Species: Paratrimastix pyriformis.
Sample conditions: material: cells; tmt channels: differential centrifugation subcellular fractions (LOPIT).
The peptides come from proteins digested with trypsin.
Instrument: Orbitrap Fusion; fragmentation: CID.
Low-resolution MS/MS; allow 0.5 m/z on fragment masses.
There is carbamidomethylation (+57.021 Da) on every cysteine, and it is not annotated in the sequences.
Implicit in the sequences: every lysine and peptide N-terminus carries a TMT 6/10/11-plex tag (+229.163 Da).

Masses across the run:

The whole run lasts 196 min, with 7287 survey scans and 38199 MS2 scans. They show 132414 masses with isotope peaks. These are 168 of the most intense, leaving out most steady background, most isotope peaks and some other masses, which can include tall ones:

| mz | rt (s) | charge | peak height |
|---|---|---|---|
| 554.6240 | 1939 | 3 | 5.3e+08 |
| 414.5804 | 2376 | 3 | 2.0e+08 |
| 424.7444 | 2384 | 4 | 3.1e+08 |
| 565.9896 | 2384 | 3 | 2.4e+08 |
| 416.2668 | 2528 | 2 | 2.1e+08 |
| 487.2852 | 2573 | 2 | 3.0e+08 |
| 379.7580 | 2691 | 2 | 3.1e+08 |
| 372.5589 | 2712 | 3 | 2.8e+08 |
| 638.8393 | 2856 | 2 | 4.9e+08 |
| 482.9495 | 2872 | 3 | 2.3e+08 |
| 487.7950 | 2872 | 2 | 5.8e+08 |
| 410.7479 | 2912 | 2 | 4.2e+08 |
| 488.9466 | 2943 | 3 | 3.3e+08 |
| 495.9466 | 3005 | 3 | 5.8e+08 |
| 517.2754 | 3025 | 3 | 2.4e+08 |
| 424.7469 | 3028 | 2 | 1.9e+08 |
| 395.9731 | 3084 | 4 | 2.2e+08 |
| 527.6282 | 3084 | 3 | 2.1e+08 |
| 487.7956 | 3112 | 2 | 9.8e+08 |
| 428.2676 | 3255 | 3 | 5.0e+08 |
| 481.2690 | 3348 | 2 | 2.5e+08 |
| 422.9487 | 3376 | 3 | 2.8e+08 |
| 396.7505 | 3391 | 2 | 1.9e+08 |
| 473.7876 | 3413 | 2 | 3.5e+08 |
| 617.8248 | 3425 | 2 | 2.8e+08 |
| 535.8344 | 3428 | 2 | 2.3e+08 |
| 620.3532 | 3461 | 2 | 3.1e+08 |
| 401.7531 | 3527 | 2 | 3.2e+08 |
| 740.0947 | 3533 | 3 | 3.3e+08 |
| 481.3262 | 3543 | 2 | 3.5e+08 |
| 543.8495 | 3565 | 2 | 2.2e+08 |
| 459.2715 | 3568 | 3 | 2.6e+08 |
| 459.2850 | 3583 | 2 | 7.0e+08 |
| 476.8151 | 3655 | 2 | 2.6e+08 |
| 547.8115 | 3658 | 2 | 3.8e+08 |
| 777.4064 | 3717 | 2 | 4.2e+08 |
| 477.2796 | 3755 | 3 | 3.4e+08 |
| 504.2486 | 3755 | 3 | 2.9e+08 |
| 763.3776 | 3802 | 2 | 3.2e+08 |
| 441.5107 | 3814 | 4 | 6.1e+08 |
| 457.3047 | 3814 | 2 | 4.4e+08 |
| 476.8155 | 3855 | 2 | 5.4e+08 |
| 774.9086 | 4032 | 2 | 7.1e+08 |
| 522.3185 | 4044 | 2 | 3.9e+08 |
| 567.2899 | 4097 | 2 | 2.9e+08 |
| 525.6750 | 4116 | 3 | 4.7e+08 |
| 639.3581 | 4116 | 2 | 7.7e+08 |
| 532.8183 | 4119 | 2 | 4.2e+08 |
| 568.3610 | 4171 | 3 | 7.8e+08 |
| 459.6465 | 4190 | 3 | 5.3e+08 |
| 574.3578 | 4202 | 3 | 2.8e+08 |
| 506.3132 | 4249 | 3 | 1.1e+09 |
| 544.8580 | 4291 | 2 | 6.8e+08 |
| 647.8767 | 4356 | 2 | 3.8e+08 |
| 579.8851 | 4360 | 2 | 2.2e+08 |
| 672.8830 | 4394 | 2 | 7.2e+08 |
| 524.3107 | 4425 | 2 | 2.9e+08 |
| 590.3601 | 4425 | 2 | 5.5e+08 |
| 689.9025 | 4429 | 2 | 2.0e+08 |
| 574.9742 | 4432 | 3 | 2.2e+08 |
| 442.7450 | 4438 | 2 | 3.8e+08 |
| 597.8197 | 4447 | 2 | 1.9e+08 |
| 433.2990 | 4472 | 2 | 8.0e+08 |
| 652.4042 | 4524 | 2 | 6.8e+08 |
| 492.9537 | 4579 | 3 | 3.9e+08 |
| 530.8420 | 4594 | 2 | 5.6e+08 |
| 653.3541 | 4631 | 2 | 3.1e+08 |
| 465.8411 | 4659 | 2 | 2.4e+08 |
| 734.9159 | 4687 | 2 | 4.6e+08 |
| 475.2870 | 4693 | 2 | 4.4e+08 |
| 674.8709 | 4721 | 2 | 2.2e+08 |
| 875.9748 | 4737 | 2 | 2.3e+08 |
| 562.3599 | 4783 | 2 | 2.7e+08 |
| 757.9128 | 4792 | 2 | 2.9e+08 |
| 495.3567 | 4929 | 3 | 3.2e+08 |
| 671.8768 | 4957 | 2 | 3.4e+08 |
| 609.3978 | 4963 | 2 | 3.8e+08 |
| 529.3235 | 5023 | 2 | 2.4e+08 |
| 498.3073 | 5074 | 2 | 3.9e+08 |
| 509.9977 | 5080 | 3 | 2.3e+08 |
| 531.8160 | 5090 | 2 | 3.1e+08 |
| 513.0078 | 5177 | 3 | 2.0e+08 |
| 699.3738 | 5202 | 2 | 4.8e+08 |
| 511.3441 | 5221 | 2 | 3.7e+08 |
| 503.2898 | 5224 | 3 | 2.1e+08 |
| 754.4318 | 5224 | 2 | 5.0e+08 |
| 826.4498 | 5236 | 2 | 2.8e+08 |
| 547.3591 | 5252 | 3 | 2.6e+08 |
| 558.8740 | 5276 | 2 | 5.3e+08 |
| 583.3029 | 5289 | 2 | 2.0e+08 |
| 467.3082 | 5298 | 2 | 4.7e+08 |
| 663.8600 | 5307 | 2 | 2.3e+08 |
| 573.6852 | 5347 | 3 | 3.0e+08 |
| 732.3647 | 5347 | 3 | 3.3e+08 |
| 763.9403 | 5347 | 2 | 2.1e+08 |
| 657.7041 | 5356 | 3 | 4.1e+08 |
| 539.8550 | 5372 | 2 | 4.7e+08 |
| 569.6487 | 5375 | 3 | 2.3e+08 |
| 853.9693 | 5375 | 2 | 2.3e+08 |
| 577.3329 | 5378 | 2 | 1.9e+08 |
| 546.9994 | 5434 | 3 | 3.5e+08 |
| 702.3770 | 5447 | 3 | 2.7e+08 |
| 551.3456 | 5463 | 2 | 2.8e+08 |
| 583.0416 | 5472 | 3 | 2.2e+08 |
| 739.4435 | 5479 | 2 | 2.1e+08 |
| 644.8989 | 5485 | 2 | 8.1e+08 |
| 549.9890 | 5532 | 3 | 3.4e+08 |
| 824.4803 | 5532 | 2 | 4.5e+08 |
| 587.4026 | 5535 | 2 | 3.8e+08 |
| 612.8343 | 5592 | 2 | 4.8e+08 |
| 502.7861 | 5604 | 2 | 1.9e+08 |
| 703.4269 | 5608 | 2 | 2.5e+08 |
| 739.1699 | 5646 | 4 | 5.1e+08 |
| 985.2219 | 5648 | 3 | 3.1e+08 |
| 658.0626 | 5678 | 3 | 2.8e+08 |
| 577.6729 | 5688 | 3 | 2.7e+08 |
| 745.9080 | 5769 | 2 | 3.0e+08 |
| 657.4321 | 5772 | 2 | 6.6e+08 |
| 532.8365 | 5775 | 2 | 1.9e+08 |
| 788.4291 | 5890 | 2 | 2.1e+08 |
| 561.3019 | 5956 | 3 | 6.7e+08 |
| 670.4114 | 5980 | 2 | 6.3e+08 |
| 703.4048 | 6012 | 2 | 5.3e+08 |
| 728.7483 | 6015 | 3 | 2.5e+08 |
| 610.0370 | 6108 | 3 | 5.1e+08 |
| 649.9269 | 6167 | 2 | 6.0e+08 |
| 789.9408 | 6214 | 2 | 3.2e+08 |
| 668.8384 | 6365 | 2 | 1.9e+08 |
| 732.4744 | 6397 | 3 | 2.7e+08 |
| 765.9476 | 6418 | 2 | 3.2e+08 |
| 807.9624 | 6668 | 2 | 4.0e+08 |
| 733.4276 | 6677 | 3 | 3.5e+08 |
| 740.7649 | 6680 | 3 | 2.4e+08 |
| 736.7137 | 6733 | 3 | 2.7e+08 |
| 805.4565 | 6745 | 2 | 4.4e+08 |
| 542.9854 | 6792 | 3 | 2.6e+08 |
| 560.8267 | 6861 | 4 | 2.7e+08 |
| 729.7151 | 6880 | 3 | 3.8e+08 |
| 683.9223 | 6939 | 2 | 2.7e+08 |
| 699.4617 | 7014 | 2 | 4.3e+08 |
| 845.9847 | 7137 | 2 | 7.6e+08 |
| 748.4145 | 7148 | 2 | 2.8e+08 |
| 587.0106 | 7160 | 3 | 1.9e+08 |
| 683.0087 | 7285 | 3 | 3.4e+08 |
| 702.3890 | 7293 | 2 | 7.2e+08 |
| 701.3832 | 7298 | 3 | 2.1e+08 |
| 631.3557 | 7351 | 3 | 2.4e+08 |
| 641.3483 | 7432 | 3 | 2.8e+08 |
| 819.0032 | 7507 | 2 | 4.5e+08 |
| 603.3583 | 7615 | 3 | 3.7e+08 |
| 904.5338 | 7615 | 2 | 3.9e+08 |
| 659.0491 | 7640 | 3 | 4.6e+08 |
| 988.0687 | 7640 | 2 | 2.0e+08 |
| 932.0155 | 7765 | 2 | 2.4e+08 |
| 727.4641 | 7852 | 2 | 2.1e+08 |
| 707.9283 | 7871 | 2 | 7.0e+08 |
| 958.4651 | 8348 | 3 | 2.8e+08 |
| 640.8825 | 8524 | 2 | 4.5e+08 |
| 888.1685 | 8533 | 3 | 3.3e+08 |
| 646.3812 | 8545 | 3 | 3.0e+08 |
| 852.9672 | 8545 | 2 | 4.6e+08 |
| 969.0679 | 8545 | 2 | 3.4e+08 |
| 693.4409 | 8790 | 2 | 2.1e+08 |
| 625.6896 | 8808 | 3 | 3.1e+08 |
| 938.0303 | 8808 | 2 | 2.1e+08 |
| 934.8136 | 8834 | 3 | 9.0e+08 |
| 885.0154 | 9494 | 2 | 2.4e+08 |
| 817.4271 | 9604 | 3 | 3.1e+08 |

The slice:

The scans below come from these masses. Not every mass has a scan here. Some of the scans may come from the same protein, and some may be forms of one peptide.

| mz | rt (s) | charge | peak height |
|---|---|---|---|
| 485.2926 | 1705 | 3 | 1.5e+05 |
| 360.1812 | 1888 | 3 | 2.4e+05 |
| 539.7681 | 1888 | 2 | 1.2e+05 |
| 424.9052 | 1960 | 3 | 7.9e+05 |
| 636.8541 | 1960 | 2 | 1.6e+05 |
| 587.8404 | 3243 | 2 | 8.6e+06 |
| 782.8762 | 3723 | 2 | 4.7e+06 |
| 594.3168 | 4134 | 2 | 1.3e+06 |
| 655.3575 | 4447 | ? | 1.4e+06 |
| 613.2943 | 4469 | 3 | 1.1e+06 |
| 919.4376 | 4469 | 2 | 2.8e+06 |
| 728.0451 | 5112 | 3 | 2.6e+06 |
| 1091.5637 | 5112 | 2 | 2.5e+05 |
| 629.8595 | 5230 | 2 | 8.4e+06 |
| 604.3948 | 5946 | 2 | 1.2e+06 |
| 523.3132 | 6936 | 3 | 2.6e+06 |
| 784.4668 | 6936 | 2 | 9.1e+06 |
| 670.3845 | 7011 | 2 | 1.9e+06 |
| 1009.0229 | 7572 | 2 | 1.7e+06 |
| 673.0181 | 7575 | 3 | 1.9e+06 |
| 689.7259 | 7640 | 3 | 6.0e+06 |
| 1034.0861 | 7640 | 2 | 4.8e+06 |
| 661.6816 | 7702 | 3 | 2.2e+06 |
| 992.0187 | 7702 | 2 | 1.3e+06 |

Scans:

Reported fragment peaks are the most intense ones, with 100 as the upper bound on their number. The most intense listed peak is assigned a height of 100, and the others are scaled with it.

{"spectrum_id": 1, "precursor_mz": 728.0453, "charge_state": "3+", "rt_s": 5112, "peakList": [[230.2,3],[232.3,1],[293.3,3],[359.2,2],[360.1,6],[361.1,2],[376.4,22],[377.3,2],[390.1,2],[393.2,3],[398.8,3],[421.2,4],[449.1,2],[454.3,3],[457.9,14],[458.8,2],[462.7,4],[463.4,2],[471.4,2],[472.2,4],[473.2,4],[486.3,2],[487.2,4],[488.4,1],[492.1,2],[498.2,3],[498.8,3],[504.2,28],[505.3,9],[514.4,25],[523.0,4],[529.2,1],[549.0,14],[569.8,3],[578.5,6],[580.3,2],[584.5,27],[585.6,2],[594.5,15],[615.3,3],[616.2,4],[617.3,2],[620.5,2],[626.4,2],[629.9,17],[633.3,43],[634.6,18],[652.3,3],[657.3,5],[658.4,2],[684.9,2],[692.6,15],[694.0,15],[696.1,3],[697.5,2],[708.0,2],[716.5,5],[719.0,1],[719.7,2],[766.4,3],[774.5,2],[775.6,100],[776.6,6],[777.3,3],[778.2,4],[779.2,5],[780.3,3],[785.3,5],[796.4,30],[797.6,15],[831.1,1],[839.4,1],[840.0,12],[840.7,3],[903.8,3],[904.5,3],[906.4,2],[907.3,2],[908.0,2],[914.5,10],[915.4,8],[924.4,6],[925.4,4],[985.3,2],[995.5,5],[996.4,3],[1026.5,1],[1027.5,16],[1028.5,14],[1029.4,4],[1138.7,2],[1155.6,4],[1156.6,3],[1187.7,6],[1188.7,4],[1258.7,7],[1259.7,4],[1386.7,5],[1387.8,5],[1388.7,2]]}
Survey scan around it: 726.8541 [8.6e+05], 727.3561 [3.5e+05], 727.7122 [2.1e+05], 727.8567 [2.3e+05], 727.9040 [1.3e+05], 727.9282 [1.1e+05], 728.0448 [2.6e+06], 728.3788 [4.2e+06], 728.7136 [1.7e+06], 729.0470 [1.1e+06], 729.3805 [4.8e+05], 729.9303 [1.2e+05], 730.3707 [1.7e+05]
Fragment assignments: 775.6 [b11++], 633.3 [y3+], 796.4 [y4+], 504.2 [y2+], 514.4 [b7++], 376.4 [y1+], 634.6 [y8++], 629.9 [b9++], 1027.5 [b7+], 594.5 [b8++], 694.0 [b10++], 457.9 [b6++], 840.0 [b12++], 914.5 [b6+], 505.3 [y2+ M+1], 1258.7 [b9+], 1187.7 [b8+], 578.5 [y7++], 924.4 [y5+], 785.3 [b5+], 657.3 [b4+], 1387.8 [b10+ M+1], 1386.7 [b10+], 995.5 [y6+], 1188.7 [b8+ M+1], 1259.7 [b9+ M+1], 925.4 [y5+ M+1], 1155.6 [y7+], 472.2 [b2+], 615.3 [y3-H2O+], 1156.6 [y7+ M+1], 996.4 [y6+ M+1], 454.3 [b2-H2O+], 377.3 [y1+ M+1], 658.4 [b4+ M+1]
Best candidate: ELGQQELCAQYEQK
ID confidence: almost certain
Alternative assignments: none close

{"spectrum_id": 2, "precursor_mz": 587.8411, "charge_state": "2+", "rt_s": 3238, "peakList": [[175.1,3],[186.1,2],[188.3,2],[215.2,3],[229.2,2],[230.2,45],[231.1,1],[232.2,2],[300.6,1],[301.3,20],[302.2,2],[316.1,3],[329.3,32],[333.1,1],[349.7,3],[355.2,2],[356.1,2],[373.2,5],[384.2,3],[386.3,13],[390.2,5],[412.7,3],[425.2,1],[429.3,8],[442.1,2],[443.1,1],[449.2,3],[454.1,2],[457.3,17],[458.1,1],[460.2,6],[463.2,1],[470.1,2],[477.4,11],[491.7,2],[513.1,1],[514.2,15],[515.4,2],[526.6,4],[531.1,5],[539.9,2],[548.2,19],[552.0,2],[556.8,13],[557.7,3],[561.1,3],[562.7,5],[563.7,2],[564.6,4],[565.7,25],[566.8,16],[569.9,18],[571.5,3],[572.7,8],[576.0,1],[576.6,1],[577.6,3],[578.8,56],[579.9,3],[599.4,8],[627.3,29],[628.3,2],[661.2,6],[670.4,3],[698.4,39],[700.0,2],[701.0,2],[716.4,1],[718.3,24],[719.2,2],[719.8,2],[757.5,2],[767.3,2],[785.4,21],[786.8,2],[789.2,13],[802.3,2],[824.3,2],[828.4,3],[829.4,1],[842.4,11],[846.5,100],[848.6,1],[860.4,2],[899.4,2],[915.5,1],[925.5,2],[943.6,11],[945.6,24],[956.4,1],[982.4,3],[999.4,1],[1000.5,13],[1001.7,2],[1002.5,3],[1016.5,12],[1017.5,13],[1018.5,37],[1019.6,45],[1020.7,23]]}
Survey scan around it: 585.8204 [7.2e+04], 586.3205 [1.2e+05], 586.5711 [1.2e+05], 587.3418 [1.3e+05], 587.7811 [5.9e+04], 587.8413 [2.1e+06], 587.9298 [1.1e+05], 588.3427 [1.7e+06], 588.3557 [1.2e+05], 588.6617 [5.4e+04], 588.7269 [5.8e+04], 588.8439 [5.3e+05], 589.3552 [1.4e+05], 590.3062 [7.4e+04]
Fragment assignments: 846.5 [y10+], 578.8 [p-H2O++], 230.2 [y5-H2O++], 698.4 [b6+], 329.3 [b1+], 627.3 [b5+], 718.3 [y8+], 785.4 [b7+], 301.3 [a1+], 548.2 [y6+], 457.3 [b3+], 514.2 [b4+], 386.3 [b2+], 1000.5 [b10+], 789.2 [y9+], 477.4 [y5+], 842.4 [b8+], 943.6 [b9+], 599.4 [a5+], 429.3 [a3+], 661.2 [y7+], 460.2 [y5-NH3+], 373.2 [y4-NH3+], 390.2 [y4+], 175.1 [y1+], 215.2 [y2-NH3+], 828.4 [y10-H2O+], 316.1 [y3-NH3+], 670.4 [a6+], 982.4 [b10-H2O+], 757.5 [a7+], 628.3 [b5+ M+1], 1001.7 [b10+ M+1], 719.2 [y8+ M+1], 515.4 [b4+ M+1], 458.1 [b3+ M+1]
Best candidate: VGAGLASGTGR
ID confidence: almost certain
Alternative assignments: none close

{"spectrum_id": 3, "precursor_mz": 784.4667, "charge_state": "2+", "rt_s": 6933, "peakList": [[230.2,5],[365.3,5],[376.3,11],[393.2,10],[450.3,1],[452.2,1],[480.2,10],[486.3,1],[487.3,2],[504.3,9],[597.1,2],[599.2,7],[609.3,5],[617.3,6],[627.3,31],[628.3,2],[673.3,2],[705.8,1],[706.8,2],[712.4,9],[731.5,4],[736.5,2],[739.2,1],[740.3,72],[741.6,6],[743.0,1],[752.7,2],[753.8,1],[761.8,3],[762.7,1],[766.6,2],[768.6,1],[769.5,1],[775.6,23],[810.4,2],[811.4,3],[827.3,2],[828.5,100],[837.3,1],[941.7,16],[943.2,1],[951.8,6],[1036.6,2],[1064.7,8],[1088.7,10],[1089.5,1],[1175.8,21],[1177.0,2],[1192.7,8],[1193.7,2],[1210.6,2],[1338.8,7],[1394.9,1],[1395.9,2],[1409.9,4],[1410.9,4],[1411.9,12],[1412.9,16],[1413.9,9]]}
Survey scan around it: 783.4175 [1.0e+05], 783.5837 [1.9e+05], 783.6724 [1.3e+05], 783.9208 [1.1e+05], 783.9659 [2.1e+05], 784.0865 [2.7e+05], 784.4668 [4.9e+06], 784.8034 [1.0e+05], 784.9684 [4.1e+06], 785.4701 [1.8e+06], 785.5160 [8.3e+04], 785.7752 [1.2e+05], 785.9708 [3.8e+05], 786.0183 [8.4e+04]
Fragment assignments: 828.5 [y5+], 740.3 [b4+], 627.3 [b3+], 775.6 [p-H2O++], 1175.8 [y8+], 941.7 [y6+], 376.3 [y1+], 393.2 [b1+], 1088.7 [y7+], 480.2 [b2+], 712.4 [a4+], 504.3 [y2+], 1192.7 [b8+], 1064.7 [b7+], 599.2 [a3+], 617.3 [y3+], 951.8 [b6+], 609.3 [b3-H2O+], 365.3 [a1+], 731.5 [y4+], 811.4 [y5-NH3+], 1177.0 [y8+ M+1], 628.3 [b3+ M+1], 1193.7 [b8+ M+1], 1089.5 [y7+ M+1]
Best candidate: YSFLPNLQK
ID confidence: almost certain
Alternative assignments: none close

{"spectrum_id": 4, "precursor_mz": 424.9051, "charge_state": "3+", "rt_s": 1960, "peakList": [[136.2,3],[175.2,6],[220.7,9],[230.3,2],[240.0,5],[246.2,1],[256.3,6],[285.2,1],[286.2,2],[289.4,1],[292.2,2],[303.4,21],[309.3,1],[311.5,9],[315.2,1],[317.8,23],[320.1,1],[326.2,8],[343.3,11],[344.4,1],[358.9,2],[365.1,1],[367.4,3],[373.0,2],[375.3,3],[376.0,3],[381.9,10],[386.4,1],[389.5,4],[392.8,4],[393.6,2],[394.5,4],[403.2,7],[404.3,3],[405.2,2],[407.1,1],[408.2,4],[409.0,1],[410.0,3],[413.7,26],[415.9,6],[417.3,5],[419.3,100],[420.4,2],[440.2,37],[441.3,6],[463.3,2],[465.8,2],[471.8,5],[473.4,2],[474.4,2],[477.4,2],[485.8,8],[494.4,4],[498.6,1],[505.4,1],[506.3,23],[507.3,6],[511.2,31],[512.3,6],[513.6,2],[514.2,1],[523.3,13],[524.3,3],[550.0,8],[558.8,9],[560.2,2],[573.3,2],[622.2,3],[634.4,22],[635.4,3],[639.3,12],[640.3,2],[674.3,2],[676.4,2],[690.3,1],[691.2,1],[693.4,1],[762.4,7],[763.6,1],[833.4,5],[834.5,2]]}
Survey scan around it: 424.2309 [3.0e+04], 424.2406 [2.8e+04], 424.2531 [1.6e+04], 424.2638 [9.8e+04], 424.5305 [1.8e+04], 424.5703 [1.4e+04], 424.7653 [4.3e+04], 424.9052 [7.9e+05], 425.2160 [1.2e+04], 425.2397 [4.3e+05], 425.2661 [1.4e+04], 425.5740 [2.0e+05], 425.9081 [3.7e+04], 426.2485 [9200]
Fragment assignments: 419.3 [p-H2O+++], 440.2 [y3+], 511.2 [y4+], 317.8 [b3++], 506.3 [b2+], 634.4 [b3+], 639.3 [y5+], 343.3 [b1+], 381.9 [b4++], 220.7 [y3++], 550.0 [b7++], 485.8 [b6++], 762.4 [b4+], 512.3 [y4+ M+1], 507.3 [b2+ M+1], 175.2 [y1+], 441.3 [y3+ M+1], 417.3 [b5++], 833.4 [b5+], 408.2 [b5-H2O++], 136.2 [Imm-Y], 635.4 [b3+ M+1], 465.8 [y7++], 640.3 [y5+ M+1], 834.5 [b5+ M+1], 763.6 [b4+ M+1]
Best candidate: IYQQAHQR
ID confidence: almost certain
Alternative assignments: none close

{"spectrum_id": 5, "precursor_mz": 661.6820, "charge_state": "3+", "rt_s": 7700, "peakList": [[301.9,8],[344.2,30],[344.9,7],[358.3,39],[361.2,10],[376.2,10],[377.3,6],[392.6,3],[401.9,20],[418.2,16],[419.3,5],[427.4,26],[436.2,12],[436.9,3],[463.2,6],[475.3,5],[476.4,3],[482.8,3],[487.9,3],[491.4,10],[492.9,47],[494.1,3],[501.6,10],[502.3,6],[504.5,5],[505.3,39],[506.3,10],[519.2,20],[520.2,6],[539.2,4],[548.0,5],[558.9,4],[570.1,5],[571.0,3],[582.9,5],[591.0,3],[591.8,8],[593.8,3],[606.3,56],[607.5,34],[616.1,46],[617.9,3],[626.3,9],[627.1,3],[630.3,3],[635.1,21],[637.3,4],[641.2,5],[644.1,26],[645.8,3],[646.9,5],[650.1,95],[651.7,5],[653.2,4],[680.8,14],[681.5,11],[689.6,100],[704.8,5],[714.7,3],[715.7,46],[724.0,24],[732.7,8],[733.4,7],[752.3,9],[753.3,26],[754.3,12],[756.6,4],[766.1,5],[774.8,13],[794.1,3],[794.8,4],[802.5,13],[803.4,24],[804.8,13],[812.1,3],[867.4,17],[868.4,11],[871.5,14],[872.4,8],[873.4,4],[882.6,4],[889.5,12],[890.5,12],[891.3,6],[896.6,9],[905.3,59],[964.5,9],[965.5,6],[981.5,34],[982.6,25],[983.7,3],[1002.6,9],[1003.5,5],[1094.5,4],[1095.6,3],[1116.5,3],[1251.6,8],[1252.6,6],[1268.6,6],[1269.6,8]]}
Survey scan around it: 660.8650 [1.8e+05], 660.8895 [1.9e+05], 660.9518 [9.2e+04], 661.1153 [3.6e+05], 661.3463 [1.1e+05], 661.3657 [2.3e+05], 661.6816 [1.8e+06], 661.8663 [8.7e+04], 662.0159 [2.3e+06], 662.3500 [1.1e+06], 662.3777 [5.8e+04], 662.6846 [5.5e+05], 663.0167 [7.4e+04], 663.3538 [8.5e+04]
Fragment assignments: 689.6 [b10++], 905.3 [b14++], 606.3 [y5+], 492.9 [b7-H2O++], 616.1 [b9++], 358.3 [b4++], 505.3 [b2+], 981.5 [y8+], 344.2 [y2-NH3+], 753.3 [y6+], 982.6 [y8+ M+1], 724.0 [b11-H2O++], 635.1 [y11++], 519.2 [y4+], 401.9 [b5++], 867.4 [y7+], 418.2 [y3+], 871.5 [b6-H2O+], 802.5 [b5+], 754.3 [y6+ M+1], 889.5 [b6+], 868.4 [y7+ M+1], 361.2 [y2+], 491.4 [y8++], 506.3 [b2+ M+1], 501.6 [b7++], 1002.6 [b7+], 872.4 [b6-H2O+ M+1], 520.2 [y4+ M+1], 1268.6 [y11+], 419.3 [y3+ M+1], 1003.5 [b7+ M+1], 558.9 [b8++], 1094.5 [y9+], 1116.5 [b8+], 1095.6 [y9+ M+1]
Best candidate: FQPISSLNNFSTGWR
ID confidence: almost certain
Alternative assignments: none close

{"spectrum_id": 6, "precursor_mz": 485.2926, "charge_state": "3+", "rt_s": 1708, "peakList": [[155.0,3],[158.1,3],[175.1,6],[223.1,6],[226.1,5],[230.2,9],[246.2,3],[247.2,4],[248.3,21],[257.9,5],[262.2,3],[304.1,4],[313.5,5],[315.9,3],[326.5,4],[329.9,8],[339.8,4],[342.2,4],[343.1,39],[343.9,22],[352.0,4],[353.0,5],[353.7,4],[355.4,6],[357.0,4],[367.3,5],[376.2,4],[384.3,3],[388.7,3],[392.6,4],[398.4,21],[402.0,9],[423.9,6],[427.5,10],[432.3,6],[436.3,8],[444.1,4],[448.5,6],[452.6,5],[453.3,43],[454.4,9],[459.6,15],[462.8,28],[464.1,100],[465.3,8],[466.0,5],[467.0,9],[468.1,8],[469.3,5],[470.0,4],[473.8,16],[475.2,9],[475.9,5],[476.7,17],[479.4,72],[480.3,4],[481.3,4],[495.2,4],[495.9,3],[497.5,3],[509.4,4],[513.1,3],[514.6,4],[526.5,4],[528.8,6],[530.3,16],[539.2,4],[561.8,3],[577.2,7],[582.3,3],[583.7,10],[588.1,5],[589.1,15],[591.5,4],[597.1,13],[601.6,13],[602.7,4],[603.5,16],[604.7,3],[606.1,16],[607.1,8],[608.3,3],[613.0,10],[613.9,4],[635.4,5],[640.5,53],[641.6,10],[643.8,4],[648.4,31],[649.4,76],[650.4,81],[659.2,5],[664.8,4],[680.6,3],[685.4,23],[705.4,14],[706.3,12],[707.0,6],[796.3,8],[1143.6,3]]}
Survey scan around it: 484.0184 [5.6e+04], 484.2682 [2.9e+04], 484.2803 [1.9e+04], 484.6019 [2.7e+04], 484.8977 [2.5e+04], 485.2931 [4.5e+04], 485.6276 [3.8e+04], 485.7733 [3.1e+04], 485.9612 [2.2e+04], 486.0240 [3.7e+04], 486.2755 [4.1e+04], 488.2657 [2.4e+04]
Fragment assignments: 479.4 [p-H2O+++], 640.5 [b7++], 462.8 [b4++], 398.4 [b3++], 530.3 [y4+], 427.5 [b7+++], 583.7 [b6++], 402.0 [y3+], 329.9 [b2++ or y5++], 796.3 [y6+], 175.1 [y1+]
Best candidate: AKHEQLNR
ID confidence: almost certain
Alternative assignments: none close

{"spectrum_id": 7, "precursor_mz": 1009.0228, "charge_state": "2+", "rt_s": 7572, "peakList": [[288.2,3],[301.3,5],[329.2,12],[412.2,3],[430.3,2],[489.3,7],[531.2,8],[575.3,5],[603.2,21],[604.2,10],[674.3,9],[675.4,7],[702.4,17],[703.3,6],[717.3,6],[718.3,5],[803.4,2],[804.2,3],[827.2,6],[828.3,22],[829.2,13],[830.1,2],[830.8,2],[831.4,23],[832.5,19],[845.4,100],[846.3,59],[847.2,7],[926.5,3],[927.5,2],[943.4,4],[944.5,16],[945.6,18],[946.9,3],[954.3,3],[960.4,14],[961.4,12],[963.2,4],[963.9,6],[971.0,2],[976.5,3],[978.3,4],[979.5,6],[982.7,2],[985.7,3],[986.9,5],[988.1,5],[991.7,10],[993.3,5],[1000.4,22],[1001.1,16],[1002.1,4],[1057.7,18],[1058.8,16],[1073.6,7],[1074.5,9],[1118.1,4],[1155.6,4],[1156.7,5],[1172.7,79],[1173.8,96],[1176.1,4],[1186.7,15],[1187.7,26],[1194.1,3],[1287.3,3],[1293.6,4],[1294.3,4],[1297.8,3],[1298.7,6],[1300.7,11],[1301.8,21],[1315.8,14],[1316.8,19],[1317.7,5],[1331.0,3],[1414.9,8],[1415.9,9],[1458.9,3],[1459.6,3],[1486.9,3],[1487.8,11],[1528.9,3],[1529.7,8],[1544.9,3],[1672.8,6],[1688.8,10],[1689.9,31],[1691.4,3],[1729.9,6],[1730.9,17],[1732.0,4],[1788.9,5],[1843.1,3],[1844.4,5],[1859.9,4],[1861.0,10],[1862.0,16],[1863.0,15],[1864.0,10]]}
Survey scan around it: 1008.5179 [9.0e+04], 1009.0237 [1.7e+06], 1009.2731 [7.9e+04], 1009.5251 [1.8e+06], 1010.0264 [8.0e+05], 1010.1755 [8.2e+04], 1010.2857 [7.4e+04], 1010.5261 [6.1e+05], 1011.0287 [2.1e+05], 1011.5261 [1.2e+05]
Fragment assignments: 845.4 [y7+], 1172.7 [b8+], 846.3 [y7+ M+1], 831.4 [b5+], 828.3 [y7-NH3+], 603.2 [b3+], 1057.7 [b7+], 702.4 [b4+], 944.5 [b6+], 1186.7 [y10+], 1315.8 [y11+], 960.4 [y8+], 829.2 [y7-NH3+ M+1], 329.2 [b1+], 1300.7 [b9+], 1688.8 [y14+], 604.2 [b3+ M+1], 1415.9 [y12+ M+1], 674.3 [a4+], 531.2 [y5+], 1414.9 [y12+], 1073.6 [y9+], 489.3 [b2+], 1729.9 [b13+], 1298.7 [y11-NH3+], 703.3 [b4+ M+1], 717.3 [y6+], 575.3 [a3+], 301.3 [a1+], 1155.6 [b8-NH3+], 943.4 [y8-NH3+], 1528.9 [y13+], 1843.1 [b14+], 1486.9 [b10+], 926.5 [b6-H2O+], 288.2 [y2+], 803.4 [a5+]
Best candidate: VCNVELLDQWGGEIR
ID confidence: almost certain
Alternative assignments: none close

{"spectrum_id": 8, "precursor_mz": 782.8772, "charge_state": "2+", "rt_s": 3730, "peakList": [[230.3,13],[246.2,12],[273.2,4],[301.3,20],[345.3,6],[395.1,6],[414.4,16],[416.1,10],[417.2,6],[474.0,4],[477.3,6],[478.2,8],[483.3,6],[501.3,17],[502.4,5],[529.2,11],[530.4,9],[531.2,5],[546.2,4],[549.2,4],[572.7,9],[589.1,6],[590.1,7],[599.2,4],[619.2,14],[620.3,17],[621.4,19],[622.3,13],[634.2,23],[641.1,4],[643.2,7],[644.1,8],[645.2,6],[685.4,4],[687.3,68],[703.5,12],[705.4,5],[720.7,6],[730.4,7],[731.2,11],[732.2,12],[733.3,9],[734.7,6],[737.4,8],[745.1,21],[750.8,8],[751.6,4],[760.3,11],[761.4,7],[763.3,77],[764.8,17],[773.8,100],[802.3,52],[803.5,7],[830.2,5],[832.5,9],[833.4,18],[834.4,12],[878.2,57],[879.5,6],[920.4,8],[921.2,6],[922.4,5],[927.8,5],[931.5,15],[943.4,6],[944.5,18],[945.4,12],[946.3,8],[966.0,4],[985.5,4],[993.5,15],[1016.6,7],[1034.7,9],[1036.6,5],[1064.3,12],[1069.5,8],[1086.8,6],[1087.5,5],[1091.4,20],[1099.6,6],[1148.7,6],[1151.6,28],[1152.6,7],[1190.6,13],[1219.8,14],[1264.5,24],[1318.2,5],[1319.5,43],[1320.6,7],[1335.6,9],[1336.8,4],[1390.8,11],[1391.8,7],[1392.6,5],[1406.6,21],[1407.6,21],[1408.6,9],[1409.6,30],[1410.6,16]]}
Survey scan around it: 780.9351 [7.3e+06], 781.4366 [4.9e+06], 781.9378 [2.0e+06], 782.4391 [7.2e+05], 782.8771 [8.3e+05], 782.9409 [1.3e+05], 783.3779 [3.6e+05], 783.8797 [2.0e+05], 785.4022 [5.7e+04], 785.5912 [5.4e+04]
Fragment assignments: 773.8 [p-H2O++], 763.3 [y6+], 687.3 [b5+], 878.2 [y7+], 802.3 [b6+], 1319.5 [b10+], 1151.6 [y10+], 1264.5 [y11+], 634.2 [y5+], 1091.4 [b8+], 301.3 [b1+], 501.3 [b3+], 414.4 [b2+], 931.5 [b7+], 993.5 [y8+], 1190.6 [b9+], 1064.3 [y9+], 246.2 [y2+], 1390.8 [b11+], 1320.6 [b10+ M+1], 1152.6 [y10+ M+1], 803.5 [b6+ M+1], 1391.8 [b11+ M+1], 483.3 [b3-H2O+], 502.4 [b3+ M+1], 273.2 [a1+]
Best candidate: ALSADDECVEAR
ID confidence: almost certain
Alternative assignments: none close

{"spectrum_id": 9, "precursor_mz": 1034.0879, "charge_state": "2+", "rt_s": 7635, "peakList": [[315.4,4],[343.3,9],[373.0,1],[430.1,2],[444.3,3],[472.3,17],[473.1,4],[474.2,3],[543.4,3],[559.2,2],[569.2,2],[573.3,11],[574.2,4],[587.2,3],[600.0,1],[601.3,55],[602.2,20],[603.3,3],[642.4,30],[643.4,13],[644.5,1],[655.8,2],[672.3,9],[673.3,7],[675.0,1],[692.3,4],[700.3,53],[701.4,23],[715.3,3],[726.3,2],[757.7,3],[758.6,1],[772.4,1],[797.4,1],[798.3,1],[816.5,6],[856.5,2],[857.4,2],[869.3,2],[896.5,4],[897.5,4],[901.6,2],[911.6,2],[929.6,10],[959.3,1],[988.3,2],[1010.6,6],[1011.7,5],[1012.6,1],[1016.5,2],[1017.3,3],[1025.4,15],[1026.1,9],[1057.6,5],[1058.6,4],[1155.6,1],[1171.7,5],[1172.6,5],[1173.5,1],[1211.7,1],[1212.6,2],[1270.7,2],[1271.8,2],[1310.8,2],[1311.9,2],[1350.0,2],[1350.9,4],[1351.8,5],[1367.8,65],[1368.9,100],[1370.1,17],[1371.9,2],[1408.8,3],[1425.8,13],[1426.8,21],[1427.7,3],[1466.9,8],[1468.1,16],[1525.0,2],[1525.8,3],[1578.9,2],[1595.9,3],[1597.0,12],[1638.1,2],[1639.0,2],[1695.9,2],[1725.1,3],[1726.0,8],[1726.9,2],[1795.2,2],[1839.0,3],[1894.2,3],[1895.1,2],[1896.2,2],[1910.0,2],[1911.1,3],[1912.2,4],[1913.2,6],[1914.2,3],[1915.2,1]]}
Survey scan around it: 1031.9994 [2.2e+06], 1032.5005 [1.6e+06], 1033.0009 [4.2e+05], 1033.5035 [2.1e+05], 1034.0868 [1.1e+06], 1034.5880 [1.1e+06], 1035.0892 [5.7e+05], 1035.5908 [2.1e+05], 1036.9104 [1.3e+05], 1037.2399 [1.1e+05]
Fragment assignments: 1367.8 [y13+], 601.3 [b3+], 700.3 [b4+], 642.4 [y6+], 701.4 [b4+ M+1], 602.2 [b3+ M+1], 472.3 [b2+], 1025.4 [p-H2O++], 643.4 [y6+ M+1], 1425.8 [b11+], 573.3 [a3+], 343.3 [b1+], 1026.1 [p-NH3++], 672.3 [a4+], 1466.9 [y14+], 1010.6 [b7+], 1057.6 [y10+], 1171.7 [y11+], 896.5 [b6+], 1058.6 [y10+ M+1], 315.4 [a1+], 473.1 [b2+ M+1], 444.3 [a2+], 757.7 [y7+], 1595.9 [y15+], 1725.1 [y16+], 1408.8 [b11-NH3+], 543.4 [y5+], 1310.8 [b10+], 430.1 [y4+], 1311.9 [b10+ M+1], 1578.9 [y15-NH3+], 758.6 [y7+ M+1]
Best candidate: LEEVPVNSNVDVLGVVR
ID confidence: almost certain
Alternative assignments: none close

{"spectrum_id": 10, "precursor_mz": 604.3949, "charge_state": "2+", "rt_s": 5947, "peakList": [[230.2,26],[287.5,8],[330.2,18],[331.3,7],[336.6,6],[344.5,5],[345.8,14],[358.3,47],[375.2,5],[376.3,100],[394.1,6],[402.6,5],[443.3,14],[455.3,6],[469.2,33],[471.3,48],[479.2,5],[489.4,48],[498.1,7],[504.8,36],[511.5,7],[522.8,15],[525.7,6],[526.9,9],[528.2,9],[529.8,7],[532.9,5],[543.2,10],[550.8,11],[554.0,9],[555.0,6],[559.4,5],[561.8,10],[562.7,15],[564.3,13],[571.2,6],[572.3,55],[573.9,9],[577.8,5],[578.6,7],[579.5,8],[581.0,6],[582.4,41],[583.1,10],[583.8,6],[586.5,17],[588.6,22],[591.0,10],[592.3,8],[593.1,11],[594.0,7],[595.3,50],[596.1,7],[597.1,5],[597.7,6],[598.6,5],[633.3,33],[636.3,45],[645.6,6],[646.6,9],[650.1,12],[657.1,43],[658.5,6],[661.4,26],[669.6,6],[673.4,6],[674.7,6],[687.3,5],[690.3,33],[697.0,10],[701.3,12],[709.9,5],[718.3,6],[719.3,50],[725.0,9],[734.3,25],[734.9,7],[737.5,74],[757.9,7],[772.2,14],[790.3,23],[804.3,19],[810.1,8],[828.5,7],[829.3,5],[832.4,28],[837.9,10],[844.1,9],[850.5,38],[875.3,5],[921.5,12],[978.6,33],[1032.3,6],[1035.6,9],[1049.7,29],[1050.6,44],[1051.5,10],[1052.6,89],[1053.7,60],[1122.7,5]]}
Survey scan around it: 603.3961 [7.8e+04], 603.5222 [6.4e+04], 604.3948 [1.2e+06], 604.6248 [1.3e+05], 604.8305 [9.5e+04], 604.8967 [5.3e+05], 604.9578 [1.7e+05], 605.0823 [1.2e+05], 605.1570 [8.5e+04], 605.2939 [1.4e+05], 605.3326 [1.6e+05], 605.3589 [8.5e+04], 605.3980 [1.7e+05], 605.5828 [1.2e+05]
Fragment assignments: 376.3 [y1+], 737.5 [y4+], 572.3 [b4+], 719.3 [b5+], 595.3 [p-H2O++], 471.3 [b3+], 489.4 [y2+], 358.3 [b2+], 636.3 [y3+], 850.5 [y5+], 832.4 [b6+], 330.2 [a2+], 443.3 [a3+], 701.3 [b5-H2O+], 921.5 [y6+]
Best candidate: GALTFIK
ID confidence: almost certain
Alternative assignments: none close

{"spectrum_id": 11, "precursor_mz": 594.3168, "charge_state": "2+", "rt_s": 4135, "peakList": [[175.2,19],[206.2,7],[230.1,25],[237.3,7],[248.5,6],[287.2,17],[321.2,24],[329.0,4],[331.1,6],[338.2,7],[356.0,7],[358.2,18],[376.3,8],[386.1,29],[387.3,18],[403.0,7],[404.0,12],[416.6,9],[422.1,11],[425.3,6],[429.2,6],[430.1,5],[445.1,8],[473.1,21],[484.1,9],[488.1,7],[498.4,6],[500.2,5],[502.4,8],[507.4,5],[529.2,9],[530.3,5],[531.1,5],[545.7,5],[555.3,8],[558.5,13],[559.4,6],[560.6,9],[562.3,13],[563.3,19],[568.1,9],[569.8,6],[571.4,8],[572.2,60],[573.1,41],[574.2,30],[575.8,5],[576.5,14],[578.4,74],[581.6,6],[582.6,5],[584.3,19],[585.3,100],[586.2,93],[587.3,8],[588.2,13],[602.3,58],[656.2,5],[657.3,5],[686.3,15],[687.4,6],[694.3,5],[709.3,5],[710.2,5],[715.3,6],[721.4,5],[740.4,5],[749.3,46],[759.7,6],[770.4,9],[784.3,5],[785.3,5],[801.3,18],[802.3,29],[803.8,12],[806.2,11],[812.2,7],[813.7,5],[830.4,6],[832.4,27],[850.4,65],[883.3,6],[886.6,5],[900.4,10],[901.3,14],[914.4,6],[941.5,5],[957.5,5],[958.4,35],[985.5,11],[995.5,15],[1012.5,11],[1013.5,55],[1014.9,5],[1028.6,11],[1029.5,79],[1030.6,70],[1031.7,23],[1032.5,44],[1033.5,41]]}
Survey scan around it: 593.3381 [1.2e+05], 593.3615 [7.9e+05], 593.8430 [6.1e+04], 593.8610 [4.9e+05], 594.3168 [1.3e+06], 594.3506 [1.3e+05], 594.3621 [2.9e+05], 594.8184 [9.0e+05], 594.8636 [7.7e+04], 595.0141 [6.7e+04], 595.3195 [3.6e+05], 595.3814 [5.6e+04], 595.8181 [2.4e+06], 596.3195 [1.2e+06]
Fragment assignments: 585.3 [p-H2O++], 586.2 [y4+], 850.4 [b6+], 602.3 [b4+], 1013.5 [b7+], 749.3 [b5+], 386.1 [b2+], 802.3 [y6+], 832.4 [b6-H2O+], 473.1 [b3+], 175.2 [y1+], 584.3 [b4-H2O+], 358.2 [a2+], 287.2 [b1+], 995.5 [b7-H2O+], 901.3 [y7+], 985.5 [a7+], 587.3 [y4+ M+1], 338.2 [y2+], 883.3 [y7-H2O+], 715.3 [y5+], 721.4 [a5+], 785.3 [y6-NH3+], 784.3 [y6-H2O+]
Best candidate: GVSEFTYR
ID confidence: almost certain
Alternative assignments: none close

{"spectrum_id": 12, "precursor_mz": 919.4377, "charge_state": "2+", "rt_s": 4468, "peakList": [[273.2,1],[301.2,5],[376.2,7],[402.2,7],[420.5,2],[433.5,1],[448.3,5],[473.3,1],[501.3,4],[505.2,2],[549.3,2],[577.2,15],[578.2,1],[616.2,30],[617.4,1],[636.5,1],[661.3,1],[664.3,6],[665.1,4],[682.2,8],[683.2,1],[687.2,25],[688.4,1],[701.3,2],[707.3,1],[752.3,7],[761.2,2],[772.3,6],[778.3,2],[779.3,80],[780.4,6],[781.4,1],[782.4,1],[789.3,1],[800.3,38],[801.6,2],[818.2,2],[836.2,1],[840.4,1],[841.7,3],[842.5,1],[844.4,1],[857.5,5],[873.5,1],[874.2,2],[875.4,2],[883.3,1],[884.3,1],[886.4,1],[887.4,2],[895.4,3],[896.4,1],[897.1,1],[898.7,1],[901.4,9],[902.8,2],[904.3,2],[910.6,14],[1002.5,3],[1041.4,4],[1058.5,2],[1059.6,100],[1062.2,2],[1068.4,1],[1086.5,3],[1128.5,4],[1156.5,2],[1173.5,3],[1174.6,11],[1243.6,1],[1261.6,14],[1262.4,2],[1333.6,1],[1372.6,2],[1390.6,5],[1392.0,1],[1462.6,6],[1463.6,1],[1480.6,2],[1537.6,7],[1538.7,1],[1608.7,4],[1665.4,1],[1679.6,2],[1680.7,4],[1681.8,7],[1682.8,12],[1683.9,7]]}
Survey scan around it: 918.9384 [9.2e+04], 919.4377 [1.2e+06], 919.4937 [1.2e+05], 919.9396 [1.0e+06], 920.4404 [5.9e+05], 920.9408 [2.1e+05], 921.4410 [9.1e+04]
Fragment assignments: 1059.6 [y7+], 779.3 [b5+], 687.2 [y10-H2O++ or y10-NH3++], 577.2 [b3+], 1261.6 [y9+], 910.6 [p-H2O++], 1174.6 [y8+], 752.3 [y4+], 376.2 [y1+], 1537.6 [y11+], 780.4 [b5+ M+1], 664.3 [b4+], 1462.6 [b11+], 448.3 [b2+], 1390.6 [y10+], 301.2 [b1+], 1041.4 [y7-H2O+], 1002.5 [y6+], 1086.5 [b8+], 895.4 [a7+], 1173.5 [b9+], 549.3 [a3+], 1058.5 [a8+], 761.2 [b5-H2O+], 818.2 [b6-H2O+], 578.2 [b3+ M+1], 1463.6 [b11+ M+1], 1538.7 [y11+ M+1]
Best candidate: AFESN[+0.9840]GSYSCEK
ID confidence: almost certain
Alternative assignments: none close

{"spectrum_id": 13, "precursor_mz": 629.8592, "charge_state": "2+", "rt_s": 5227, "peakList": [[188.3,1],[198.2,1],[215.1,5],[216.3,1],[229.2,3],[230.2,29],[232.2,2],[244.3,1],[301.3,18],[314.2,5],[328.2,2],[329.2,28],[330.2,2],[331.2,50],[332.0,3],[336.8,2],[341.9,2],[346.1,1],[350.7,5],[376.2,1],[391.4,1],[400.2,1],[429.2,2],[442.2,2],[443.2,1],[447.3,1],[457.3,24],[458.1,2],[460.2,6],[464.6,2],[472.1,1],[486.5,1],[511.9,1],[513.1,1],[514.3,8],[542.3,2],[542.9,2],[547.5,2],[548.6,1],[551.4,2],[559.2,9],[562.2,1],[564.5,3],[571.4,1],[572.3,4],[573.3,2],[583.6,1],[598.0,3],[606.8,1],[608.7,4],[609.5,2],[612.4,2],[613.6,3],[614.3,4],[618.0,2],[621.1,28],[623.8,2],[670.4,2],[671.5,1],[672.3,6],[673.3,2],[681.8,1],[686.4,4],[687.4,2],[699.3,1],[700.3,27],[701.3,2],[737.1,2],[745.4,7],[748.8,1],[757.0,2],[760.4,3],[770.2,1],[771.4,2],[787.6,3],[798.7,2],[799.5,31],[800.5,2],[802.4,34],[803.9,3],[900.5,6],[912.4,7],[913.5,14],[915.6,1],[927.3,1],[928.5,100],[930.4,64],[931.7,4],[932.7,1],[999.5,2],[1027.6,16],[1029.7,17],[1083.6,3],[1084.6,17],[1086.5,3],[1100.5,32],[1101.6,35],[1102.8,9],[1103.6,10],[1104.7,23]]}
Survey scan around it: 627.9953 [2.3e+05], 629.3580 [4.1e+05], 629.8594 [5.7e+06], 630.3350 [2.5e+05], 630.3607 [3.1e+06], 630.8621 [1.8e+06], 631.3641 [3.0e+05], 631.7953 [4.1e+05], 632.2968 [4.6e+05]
Fragment assignments: 928.5 [b6+], 930.4 [y8+], 331.2 [y3+], 802.4 [y7+], 799.5 [b5+], 621.1 [p-H2O++], 329.2 [b1+], 700.3 [b4+], 457.3 [b2+], 301.3 [a1+], 1084.6 [b8+], 1027.6 [b7+], 913.5 [y8-NH3+], 559.2 [y5+], 514.3 [b3+], 745.4 [y6+], 912.4 [y8-H2O+], 460.2 [y4+], 672.3 [a4+], 900.5 [a6+], 314.2 [y3-NH3+], 215.1 [y2-NH3+], 232.2 [y2+], 458.1 [b2+ M+1], 800.5 [b5+ M+1], 701.3 [b4+ M+1]
Best candidate: VQGWVEVGR
ID confidence: almost certain
Alternative assignments: none close

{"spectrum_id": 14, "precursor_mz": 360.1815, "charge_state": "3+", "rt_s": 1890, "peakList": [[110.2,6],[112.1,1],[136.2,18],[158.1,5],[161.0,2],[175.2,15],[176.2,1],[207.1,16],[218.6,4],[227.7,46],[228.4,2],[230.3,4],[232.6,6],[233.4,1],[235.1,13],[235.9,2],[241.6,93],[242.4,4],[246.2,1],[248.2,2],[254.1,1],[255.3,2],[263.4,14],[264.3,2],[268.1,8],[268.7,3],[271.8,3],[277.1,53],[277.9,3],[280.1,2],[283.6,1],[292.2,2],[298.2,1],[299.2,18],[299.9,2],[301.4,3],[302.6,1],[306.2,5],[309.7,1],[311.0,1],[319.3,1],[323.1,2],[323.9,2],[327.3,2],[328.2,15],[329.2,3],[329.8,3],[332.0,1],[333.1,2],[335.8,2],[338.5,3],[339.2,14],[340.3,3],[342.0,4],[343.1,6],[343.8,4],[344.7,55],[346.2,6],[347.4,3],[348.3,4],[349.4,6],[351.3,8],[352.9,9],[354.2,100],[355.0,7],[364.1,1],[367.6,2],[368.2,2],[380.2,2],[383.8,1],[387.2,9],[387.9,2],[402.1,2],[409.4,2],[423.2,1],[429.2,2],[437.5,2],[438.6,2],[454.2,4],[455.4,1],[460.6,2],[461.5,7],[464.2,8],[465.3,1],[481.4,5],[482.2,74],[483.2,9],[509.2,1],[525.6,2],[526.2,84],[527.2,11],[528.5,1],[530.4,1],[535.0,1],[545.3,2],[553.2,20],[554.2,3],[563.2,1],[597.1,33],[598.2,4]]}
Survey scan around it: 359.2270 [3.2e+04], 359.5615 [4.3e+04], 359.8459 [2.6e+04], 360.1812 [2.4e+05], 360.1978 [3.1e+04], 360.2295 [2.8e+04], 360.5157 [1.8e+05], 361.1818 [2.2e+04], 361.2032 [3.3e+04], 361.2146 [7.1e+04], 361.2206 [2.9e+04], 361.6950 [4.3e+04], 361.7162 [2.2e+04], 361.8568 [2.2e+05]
Fragment assignments: 354.2 [p-H2O+++], 241.6 [b2++], 526.2 [y4+], 482.2 [b2+], 277.1 [b3++], 597.1 [y5+], 553.2 [b3+], 299.2 [y5++], 175.2 [y1+], 263.4 [y4++], 527.2 [y4+ M+1], 483.2 [b2+ M+1], 387.2 [b5++], 464.2 [b2-H2O+], 454.2 [a2+], 598.2 [y5+ M+1], 554.2 [b3+ M+1], 367.6 [y6++], 465.3 [b2-H2O+ M+1]
Best candidate: DHAYGMR
ID confidence: highly likely
Alternative assignments: none close

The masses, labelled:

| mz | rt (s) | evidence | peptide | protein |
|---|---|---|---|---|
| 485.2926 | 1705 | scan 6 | AKHEQLNR | Replication protein A subunit (A0ABQ8UX76) |
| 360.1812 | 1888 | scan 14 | DHAYGMR | Phosphoenolpyruvate synthase (A0ABQ8UKY7) |
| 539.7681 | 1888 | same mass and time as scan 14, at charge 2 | DHAYGMR | Phosphoenolpyruvate synthase (A0ABQ8UKY7) |
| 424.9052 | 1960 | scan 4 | IYQQAHQR | Intraflagellar transport protein 88 (A0ABQ8UNH2) |
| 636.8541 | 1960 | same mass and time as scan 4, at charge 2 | IYQQAHQR | Intraflagellar transport protein 88 (A0ABQ8UNH2) |
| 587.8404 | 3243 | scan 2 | VGAGLASGTGR | Replication protein A subunit (A0ABQ8UX76) |
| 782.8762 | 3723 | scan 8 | ALSADDECVEAR | Intraflagellar transport protein 88 (A0ABQ8UNH2) |
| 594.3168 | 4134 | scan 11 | GVSEFTYR | Phosphoenolpyruvate synthase (A0ABQ8UKY7) |
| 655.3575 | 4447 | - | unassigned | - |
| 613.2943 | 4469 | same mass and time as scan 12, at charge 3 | AFESN[+0.9840]GSYSCEK | Replication protein A subunit (A0ABQ8UX76) |
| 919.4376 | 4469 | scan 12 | AFESN[+0.9840]GSYSCEK | Replication protein A subunit (A0ABQ8UX76) |
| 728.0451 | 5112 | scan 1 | ELGQQELCAQYEQK | Intraflagellar transport protein 88 (A0ABQ8UNH2) |
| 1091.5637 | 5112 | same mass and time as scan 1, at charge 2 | ELGQQELCAQYEQK | Intraflagellar transport protein 88 (A0ABQ8UNH2) |
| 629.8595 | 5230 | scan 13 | VQGWVEVGR | Phosphoenolpyruvate synthase (A0ABQ8UKY7) |
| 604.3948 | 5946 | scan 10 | GALTFIK | Replication protein A subunit (A0ABQ8UX76) |
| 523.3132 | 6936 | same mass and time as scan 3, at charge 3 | YSFLPNLQK | Replication protein A subunit (A0ABQ8UX76) |
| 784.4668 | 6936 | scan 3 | YSFLPNLQK | Replication protein A subunit (A0ABQ8UX76) |
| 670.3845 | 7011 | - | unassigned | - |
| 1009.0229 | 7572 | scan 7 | VCNVELLDQWGGEIR | Replication protein A subunit (A0ABQ8UX76) |
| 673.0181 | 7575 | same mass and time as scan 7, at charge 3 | VCNVELLDQWGGEIR | Replication protein A subunit (A0ABQ8UX76) |
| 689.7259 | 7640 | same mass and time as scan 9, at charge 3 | LEEVPVNSNVDVLGVVR | Replication protein A subunit (A0ABQ8UX76) |
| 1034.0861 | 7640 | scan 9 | LEEVPVNSNVDVLGVVR | Replication protein A subunit (A0ABQ8UX76) |
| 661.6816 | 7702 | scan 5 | FQPISSLNNFSTGWR | Replication protein A subunit (A0ABQ8UX76) |
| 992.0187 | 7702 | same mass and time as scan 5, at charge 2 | FQPISSLNNFSTGWR | Replication protein A subunit (A0ABQ8UX76) |

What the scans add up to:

- Scans 1, 4 and 8: 3 peptides of Intraflagellar transport protein 88 (PAPYR_3889, A0ABQ8UNH2). These scans cover residues 328-339, 492-499 and 516-529 of its 534 residues.
- Scans 2, 3, 5, 6, 7, 9, 10 and 12: 8 peptides of Replication protein A subunit (PAPYR_1678, A0ABQ8UX76). These scans cover residues 1470-1484, 1512-1526, 1592-1617, 1629-1636, 1724-1734, 1761-1767 and 1783-1794 of its 1922 residues.
- Scans 11, 13 and 14: 3 peptides of Phosphoenolpyruvate synthase (PAPYR_4885, A0ABQ8UKY7). These scans cover residues 275-283, 313-319 and 532-539 of its 1858 residues.